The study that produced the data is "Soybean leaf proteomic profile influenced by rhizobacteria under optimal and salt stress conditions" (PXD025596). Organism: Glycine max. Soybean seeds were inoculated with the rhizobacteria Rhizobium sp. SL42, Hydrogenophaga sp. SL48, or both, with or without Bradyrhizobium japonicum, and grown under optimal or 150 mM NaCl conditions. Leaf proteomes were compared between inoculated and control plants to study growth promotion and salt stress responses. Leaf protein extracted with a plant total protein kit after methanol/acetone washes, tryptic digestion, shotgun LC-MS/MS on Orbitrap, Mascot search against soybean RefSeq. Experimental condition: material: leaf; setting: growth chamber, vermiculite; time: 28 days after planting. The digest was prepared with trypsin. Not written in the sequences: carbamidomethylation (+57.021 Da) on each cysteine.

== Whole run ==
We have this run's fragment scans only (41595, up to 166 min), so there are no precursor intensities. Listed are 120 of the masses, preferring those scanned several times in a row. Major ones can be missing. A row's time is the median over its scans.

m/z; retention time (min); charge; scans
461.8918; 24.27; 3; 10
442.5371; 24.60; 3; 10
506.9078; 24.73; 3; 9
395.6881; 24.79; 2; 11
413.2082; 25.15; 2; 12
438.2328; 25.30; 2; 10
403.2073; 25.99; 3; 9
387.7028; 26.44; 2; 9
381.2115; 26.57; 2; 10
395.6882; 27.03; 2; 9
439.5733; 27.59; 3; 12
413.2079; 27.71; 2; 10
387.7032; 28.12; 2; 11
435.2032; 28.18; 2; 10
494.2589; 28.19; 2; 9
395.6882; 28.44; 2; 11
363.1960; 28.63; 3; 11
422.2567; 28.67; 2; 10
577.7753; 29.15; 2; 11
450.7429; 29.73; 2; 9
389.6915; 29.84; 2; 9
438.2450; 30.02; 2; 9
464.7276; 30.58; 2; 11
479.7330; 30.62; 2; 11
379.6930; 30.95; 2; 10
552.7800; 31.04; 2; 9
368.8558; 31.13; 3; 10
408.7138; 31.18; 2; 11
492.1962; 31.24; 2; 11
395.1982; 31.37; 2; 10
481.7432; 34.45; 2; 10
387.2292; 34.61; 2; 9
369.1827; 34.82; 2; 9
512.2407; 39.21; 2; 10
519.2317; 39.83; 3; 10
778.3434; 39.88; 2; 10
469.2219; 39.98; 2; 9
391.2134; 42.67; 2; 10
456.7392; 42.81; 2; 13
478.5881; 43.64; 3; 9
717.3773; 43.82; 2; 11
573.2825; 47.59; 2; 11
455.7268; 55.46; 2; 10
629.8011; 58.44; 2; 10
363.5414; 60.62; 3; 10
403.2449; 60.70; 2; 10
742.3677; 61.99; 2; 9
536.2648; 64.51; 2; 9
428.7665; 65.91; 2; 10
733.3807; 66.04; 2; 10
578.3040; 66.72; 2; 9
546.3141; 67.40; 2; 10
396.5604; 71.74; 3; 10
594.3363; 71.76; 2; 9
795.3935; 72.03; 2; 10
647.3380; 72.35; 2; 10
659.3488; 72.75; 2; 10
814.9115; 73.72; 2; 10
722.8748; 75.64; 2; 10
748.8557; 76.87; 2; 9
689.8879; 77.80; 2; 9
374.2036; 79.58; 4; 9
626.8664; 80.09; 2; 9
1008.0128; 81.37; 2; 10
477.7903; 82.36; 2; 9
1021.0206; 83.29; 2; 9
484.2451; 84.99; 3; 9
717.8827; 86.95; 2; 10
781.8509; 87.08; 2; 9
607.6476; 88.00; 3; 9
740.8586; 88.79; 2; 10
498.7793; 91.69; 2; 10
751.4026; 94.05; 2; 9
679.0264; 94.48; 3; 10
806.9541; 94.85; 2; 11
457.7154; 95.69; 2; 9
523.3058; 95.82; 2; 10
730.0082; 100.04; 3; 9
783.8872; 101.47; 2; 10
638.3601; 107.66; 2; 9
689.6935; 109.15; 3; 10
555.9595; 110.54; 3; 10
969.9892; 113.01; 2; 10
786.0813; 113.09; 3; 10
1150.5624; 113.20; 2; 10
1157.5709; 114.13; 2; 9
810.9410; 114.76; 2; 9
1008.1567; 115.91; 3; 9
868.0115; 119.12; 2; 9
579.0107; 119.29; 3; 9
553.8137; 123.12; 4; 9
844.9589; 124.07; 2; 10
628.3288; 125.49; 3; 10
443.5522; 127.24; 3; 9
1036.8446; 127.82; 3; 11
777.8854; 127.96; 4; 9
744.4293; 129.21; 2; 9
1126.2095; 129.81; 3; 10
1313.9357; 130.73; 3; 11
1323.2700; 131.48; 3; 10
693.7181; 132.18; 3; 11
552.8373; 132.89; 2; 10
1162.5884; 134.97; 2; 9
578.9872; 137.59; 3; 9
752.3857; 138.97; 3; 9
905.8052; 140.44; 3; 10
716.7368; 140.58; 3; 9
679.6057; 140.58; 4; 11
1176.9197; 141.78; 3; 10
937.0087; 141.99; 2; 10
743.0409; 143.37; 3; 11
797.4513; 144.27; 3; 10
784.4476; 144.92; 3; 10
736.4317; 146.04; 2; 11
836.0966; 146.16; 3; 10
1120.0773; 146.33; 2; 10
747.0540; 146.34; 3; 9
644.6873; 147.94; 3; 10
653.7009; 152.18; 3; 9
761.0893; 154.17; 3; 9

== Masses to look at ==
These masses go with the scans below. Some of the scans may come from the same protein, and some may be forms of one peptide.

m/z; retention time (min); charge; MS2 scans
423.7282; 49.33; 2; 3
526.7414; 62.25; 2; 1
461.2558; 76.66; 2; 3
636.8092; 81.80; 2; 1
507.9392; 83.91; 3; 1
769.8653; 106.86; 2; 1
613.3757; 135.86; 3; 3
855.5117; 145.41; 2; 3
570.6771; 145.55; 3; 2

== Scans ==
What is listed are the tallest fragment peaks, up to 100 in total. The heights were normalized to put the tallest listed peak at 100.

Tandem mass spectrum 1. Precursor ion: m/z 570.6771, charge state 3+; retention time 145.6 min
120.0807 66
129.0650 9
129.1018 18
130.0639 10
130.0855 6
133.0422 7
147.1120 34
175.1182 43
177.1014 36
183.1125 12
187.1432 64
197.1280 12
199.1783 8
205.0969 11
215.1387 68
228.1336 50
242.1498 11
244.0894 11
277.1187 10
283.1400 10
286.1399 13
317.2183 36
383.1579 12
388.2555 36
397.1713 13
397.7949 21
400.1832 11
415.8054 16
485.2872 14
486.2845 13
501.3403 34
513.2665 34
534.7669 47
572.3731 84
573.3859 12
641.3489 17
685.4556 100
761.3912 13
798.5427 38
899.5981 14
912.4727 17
Annotated peaks:
ion	m/z
internal-AG	129.0650
y1-H2O	129.1018
y1-NH3	130.0855
y1	147.1120
internal-TL-CO	187.1432
internal-TL-H2O	197.1280
internal-TL	215.1387
b2	228.1336
internal-LAG	242.1498
internal-EGV	286.1399
y3	317.2183
y4	388.2555
b4-NH3	397.1713
internal-NEGV	400.1832
y5	501.3403
b5	513.2665
y6	572.3731
y7	685.4556
y8	798.5427
y9	899.5981
b9	912.4727
Proposed sequence: LNEGVVQATLLALAGLK
Posterior probability: 99%
Runners-up: none
From: Porphobilinogen deaminase, chloroplastic (LOC100779132, C6TEP8)

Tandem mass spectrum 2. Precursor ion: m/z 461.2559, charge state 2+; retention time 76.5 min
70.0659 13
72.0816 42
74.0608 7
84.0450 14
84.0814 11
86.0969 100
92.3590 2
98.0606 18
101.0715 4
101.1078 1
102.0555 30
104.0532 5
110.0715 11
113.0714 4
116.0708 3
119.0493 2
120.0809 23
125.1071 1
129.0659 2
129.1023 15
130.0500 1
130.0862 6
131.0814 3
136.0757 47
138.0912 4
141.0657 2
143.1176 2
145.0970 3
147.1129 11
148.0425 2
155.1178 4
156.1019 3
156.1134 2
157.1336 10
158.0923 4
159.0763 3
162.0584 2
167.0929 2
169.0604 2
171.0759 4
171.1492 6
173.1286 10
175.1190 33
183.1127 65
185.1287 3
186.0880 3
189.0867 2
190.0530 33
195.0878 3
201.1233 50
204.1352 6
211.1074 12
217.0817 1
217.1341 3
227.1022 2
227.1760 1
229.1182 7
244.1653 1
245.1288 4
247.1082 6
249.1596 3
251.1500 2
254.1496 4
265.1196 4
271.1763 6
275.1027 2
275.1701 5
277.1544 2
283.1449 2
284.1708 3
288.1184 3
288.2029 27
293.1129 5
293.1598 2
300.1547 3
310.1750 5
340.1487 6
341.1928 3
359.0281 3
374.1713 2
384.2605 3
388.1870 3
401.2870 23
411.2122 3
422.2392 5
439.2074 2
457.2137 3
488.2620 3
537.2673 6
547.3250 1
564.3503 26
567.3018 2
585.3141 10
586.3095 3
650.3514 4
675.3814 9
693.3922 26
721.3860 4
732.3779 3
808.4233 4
Annotated peaks:
ion	m/z
imm. K-NH3	84.0814
imm. L/I	86.0969
imm. K	101.1078
imm. F	120.0809
y1-H2O	129.1023
y1-NH3	130.0862
y1	147.1129
a2	173.1286
b2-H2O	183.1127
b2	201.1233
y2	204.1352
a3	244.1653
b3-H2O	254.1496
y3	275.1701
internal-AID	300.1547
y4	422.2392
y5	537.2673
y6	650.3514
y7	721.3860
y8	808.4233
Proposed sequence: LSAIDFAGK
Posterior probability: 99%
Runners-up: none
From: 2Fe-2S ferredoxin-type domain-containing protein (LOC100801962, I1KYX9)

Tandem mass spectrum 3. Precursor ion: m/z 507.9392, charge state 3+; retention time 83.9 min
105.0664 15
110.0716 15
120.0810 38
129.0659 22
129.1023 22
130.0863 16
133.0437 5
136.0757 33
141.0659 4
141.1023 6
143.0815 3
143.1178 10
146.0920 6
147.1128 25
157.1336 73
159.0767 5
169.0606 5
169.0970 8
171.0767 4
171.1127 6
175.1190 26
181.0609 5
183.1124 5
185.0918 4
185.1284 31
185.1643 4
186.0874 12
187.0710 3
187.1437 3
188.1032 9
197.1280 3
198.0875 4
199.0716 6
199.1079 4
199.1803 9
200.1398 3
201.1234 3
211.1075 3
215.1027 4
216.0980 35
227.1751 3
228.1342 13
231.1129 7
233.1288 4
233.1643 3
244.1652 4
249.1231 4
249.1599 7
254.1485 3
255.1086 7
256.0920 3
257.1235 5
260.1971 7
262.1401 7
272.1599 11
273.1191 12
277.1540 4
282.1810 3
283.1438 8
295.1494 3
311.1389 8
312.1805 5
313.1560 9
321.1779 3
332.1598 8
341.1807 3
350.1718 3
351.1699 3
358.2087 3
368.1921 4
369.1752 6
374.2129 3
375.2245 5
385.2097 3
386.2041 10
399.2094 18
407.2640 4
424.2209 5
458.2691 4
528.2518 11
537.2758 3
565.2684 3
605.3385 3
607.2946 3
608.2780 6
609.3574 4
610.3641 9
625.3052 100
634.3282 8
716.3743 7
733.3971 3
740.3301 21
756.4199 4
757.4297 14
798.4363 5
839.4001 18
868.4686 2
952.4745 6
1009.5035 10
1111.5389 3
Annotated peaks:
ion	m/z
imm. H	110.0716
a2	157.1336
y1	175.1190
b2	185.1284
internal-TGL-H2O	254.1485
internal-NTG-H2O	255.1086
internal-TGL	272.1599
internal-NTG	273.1191
y2-NH3	295.1494
y2	312.1805
y5^2	313.1560
internal-GLVD	385.2097
internal-INTG	386.2041
y3	399.2094
y4	528.2518
y5-H2O	607.2946
y5-NH3	608.2780
y5	625.3052
y6	740.3301
y7	839.4001
y9	1009.5035
Proposed sequence: ALINTGLVDPESHR
Posterior probability: 99%
Runners-up: none
From: 2Fe-2S ferredoxin-type domain-containing protein (LOC100801962, I1KYX9)

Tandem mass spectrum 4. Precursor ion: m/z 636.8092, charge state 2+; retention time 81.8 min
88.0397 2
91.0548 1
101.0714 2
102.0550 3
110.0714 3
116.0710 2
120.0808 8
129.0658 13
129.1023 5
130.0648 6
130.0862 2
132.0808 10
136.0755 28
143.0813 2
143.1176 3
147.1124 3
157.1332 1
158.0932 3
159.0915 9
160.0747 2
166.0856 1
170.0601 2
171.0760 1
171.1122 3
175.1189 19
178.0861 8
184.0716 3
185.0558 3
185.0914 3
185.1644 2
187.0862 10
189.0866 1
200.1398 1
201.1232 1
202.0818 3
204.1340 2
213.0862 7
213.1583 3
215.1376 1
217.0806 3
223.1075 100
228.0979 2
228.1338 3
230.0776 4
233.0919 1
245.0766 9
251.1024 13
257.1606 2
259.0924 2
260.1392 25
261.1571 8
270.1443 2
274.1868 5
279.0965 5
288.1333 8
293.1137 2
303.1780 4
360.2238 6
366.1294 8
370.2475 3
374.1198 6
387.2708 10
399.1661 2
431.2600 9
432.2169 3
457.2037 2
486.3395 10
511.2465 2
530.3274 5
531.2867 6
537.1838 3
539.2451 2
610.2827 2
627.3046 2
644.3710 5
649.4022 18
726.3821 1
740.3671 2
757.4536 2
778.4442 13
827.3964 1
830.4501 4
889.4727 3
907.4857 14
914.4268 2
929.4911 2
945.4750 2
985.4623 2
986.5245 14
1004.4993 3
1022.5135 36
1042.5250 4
Annotated peaks:
ion	m/z
imm. D	88.0397
imm. E	102.0550
imm. Y	136.0755
y1-NH3	158.0932
y1	175.1189
internal-VL-CO	185.1644
internal-VL	213.1583
internal-DE-CO	217.0806
a2	223.1075
b2-H2O	233.0919
internal-DE	245.0766
b2	251.1024
y2-NH3	257.1606
internal-EE	259.0924
y2	274.1868
internal-YD	279.0965
internal-EY	293.1137
b3	366.1294
y3-NH3	370.2475
internal-DEE	374.1198
y3	387.2708
y4	486.3395
internal-YDEE	537.1838
y5	649.4022
y6	778.4442
y7-H2O	889.4727
y7	907.4857
y8-H2O	1004.4993
y8	1022.5135
Proposed sequence: SYDEEYVLVR
Posterior probability: 99%
Runners-up: none
From: 2Fe-2S ferredoxin-type domain-containing protein (LOC100801962, I1KYX9)

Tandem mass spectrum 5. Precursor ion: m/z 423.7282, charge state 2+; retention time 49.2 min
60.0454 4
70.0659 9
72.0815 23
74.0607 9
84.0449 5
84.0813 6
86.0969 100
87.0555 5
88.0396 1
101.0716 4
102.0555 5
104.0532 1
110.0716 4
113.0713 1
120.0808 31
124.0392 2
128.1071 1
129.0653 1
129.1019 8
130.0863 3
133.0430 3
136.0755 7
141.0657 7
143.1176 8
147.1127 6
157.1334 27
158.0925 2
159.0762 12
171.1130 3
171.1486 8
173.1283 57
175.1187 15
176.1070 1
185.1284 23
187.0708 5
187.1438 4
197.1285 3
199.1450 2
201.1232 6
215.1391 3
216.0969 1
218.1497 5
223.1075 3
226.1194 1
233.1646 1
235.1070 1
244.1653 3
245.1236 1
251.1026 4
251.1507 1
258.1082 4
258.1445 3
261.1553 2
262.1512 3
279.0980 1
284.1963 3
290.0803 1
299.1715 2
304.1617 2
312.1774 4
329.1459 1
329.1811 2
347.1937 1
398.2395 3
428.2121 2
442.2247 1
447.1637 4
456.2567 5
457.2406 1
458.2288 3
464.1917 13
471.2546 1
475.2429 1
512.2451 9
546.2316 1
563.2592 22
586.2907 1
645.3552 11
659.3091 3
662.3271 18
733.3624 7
Annotated peaks:
ion	m/z
imm. V	72.0815
imm. E-H2O	84.0449
imm. L/I	86.0969
imm. E	102.0555
imm. C(cam)	133.0430
internal-AV-CO	143.1176
a2	157.1334
y1-NH3	158.0925
internal-AV	171.1130
internal-VV-CO	171.1486
y1	175.1187
b2	185.1284
internal-VV	199.1450
b3	284.1963
internal-CE	290.0803
y2	304.1617
y3-NH3	447.1637
y3	464.1917
y4-NH3	546.2316
y4	563.2592
y5	662.3271
y6	733.3624
Proposed sequence: LAVVCER
Posterior probability: 99%
Runners-up: none
From: Porphobilinogen deaminase, chloroplastic (LOC100779132, C6TEP8)

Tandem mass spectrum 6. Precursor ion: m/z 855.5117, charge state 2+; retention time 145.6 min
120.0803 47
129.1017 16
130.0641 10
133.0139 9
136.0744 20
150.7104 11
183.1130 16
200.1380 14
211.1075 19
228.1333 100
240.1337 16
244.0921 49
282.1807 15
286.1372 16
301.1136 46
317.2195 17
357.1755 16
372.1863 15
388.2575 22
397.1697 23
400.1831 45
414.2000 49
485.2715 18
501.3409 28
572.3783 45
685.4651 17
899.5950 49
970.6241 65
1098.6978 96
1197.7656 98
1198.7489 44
Same neutral mass as scan 1, in a different charge state and at about the same time. Recurring here: scan 1's b2, y3, y4, y5, y6, y7 and y9.
Annotated peaks:
ion	m/z
y1-H2O	129.1017
a2	200.1380
b2-NH3	211.1075
b2	228.1333
internal-NE	244.0921
internal-NEG	301.1136
y3	317.2195
b3	357.1755
y4	388.2575
b4-NH3	397.1697
internal-NEGV	400.1831
b4	414.2000
y5	501.3409
y6	572.3783
y7	685.4651
y9	899.5950
y10	970.6241
y11	1098.6978
y12	1197.7656
Proposed sequence: LNEGVVQATLLALAGLK
Posterior probability: 99%
Runners-up: none
From: Porphobilinogen deaminase, chloroplastic (LOC100779132, C6TEP8)

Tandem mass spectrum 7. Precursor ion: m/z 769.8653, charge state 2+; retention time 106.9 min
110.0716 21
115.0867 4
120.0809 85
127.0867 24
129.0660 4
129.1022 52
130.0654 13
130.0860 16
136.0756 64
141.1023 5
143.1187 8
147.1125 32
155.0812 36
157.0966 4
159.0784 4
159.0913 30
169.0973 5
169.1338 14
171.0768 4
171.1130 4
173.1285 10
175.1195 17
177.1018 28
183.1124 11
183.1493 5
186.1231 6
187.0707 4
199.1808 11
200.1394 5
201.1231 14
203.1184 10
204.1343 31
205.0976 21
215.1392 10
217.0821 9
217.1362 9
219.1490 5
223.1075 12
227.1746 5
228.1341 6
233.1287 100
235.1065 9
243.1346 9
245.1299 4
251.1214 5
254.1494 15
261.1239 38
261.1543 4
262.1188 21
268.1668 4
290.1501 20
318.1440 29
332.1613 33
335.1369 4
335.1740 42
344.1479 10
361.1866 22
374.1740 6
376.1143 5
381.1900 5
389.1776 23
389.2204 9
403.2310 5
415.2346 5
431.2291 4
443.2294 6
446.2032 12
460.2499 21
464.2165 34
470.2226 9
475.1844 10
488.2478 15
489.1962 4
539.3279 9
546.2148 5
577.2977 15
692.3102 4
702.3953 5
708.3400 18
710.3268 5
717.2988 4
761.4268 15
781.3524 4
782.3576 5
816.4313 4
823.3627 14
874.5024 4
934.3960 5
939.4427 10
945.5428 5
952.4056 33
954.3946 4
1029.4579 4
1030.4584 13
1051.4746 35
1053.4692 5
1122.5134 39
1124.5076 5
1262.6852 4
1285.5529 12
Annotated peaks:
ion	m/z
a2	129.1022
y1-NH3	130.0860
imm. Y	136.0756
y1	147.1125
b2	157.0966
y2-H2O	186.1231
y2	204.1343
b3	254.1494
y3-NH3	318.1440
internal-PYA	332.1613
y3	335.1740
internal-MIE	374.1740
internal-EDM	376.1143
internal-GPYA	389.1776
internal-PYAV	431.2291
y4-H2O	446.2032
y4	464.2165
internal-VEDM	475.1844
b5	488.2478
internal-EDMI	489.1962
y5	577.2977
y6	708.3400
y7	823.3627
y8-H2O	934.3960
y8	952.4056
y9	1051.4746
y10	1122.5134
Proposed sequence: VGPYAVEDMIEMGK
Posterior probability: 99%
Runners-up: none
From: Porphobilinogen deaminase, chloroplastic (LOC100779132, C6TEP8)

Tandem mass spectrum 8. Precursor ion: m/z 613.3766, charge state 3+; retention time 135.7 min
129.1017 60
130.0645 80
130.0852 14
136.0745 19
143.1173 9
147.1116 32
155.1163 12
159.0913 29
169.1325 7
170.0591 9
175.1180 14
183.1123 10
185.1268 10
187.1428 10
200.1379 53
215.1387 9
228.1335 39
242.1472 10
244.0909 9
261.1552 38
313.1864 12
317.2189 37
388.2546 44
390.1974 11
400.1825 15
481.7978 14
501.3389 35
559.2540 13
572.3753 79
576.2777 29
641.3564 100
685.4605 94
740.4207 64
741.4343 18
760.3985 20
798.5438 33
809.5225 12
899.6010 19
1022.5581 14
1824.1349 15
Compared with scan 1, the neutral mass is about 128.10 Da heavier. The peaks in common include that scan's y1, y3, y4, y5, y6, y7, y8 and y9. Shifted by that mass: that scan's b5 to 641.3564 (b6 here).
Annotated peaks:
ion	m/z
y1-H2O	129.1017
y1-NH3	130.0852
y1	147.1116
internal-LA	185.1268
internal-TL-CO	187.1428
internal-LN-CO	200.1379
internal-TL	215.1387
internal-LN	228.1335
internal-LAG	242.1472
internal-NE	244.0909
internal-ALAG	313.1864
y3	317.2189
y4	388.2546
internal-NEGV	400.1825
y5	501.3389
y6	572.3753
b6	641.3564
y7	685.4605
b7	740.4207
y8	798.5438
y9	899.6010
b10-H2O	1022.5581
Proposed sequence: KLNEGVVQATLLALAGLK
Posterior probability: 99%
Runners-up: none
From: Porphobilinogen deaminase, chloroplastic (LOC100779132, C6TEP8)

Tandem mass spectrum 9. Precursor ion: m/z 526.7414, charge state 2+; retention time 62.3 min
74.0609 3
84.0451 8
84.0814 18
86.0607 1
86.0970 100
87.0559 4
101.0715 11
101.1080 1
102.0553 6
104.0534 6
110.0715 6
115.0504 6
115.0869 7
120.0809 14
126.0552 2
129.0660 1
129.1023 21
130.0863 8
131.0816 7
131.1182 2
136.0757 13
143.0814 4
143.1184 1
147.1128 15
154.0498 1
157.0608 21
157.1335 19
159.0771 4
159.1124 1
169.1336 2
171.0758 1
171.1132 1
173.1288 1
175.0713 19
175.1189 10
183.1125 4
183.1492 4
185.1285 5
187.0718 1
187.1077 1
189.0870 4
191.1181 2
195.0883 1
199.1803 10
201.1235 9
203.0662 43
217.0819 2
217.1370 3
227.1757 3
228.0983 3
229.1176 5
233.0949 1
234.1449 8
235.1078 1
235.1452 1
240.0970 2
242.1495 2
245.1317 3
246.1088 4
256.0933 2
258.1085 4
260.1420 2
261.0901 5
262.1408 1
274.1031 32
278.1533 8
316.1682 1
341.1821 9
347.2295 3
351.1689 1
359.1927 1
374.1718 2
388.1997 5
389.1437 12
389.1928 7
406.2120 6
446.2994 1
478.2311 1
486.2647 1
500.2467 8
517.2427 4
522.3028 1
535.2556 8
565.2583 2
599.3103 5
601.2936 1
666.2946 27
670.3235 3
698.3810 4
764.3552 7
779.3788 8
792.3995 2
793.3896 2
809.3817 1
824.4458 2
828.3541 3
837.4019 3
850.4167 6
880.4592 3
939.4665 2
Annotated peaks:
ion	m/z
imm. E-H2O	84.0451
imm. K-NH3	84.0814
imm. L/I	86.0970
imm. Q	101.0715
imm. K	101.1080
imm. E	102.0553
imm. M	104.0534
y1-H2O	129.1023
y1-NH3	130.0863
y1	147.1128
internal-AI-CO	157.1335
internal-DA-CO	159.0771
a2	175.0713
internal-AI	185.1285
internal-DA	187.0718
b2	203.0662
internal-IM-CO	217.1370
internal-ME-CO	233.0949
internal-EQ-H2O	240.0970
internal-IM	245.1317
a3	246.1088
b3-H2O	256.0933
internal-EQ	258.1085
y2-H2O	260.1420
internal-ME	261.0901
b3	274.1031
y2	278.1533
internal-AIM	316.1682
internal-IME	374.1718
y3-H2O	388.1997
y3	406.2120
y4-H2O	517.2427
y4	535.2556
y5	666.2946
y6	779.3788
y7	850.4167
Proposed sequence: SDAIMEQMK
Posterior probability: 99%
Runners-up: none
From: SCP2 domain-containing protein (GLYMA_17G242300, K7MNQ0)

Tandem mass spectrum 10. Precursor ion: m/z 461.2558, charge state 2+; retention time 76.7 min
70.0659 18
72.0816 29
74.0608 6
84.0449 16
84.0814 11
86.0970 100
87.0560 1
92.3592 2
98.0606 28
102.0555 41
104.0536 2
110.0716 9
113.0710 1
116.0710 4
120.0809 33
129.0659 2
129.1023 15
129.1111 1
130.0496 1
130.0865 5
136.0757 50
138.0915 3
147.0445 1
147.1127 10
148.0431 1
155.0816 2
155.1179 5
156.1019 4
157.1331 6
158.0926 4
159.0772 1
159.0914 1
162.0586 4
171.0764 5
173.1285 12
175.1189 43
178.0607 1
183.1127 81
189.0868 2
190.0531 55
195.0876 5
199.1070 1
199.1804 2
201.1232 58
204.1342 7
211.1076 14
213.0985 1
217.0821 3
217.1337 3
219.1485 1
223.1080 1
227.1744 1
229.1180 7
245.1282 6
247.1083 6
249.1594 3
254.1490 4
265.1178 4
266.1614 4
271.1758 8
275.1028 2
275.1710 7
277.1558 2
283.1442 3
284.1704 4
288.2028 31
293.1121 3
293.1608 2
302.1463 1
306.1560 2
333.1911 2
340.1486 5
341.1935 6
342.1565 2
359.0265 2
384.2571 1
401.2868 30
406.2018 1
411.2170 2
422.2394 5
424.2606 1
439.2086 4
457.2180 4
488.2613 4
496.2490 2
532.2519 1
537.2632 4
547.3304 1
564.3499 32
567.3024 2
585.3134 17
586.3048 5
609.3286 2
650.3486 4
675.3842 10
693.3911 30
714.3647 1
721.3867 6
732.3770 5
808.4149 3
Same precursor as scan 2 and at about the same time. Recurring here: scan 2's y1, y2, y3, y4, y5, y6, y7 and y8.
Annotated peaks:
ion	m/z
imm. K-NH3	84.0814
imm. L/I	86.0970
imm. F	120.0809
y1-H2O	129.1023
y1-NH3	130.0865
y1	147.1127
a2	173.1285
b2-H2O	183.1127
b2	201.1232
y2	204.1342
b3-H2O	254.1490
y3	275.1710
y4	422.2394
y5	537.2632
y6	650.3486
y7	721.3867
y8	808.4149
Proposed sequence: LSAIDFAGK
Posterior probability: 99%
Runners-up: none
From: 2Fe-2S ferredoxin-type domain-containing protein (LOC100801962, I1KYX9)

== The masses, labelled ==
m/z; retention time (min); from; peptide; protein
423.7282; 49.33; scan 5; LAVVCER; Porphobilinogen deaminase, chloroplastic (C6TEP8)
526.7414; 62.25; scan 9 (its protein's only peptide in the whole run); SDAIMEQMK; SCP2 domain-containing protein (K7MNQ0) (rests on one peptide)
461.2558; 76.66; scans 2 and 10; LSAIDFAGK; 2Fe-2S ferredoxin-type domain-containing protein (I1KYX9)
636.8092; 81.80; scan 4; SYDEEYVLVR; 2Fe-2S ferredoxin-type domain-containing protein (I1KYX9)
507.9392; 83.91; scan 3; ALINTGLVDPESHR; 2Fe-2S ferredoxin-type domain-containing protein (I1KYX9)
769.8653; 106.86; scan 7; VGPYAVEDMIEMGK; Porphobilinogen deaminase, chloroplastic (C6TEP8)
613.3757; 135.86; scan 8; KLNEGVVQATLLALAGLK; Porphobilinogen deaminase, chloroplastic (C6TEP8)
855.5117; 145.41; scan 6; LNEGVVQATLLALAGLK; Porphobilinogen deaminase, chloroplastic (C6TEP8)
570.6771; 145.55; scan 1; LNEGVVQATLLALAGLK; Porphobilinogen deaminase, chloroplastic (C6TEP8)

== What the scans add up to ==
- Scans 1, 5, 6, 7 and 8: 4 peptides of Porphobilinogen deaminase, chloroplastic (LOC100779132, C6TEP8). These scans cover residues 206-223, 274-280 and 326-339 of its 356 residues.
- Scans 2, 3, 4 and 10: 3 peptides of 2Fe-2S ferredoxin-type domain-containing protein (LOC100801962, I1KYX9). These scans cover residues 47-55, 70-83 and 110-119 of its 158 residues.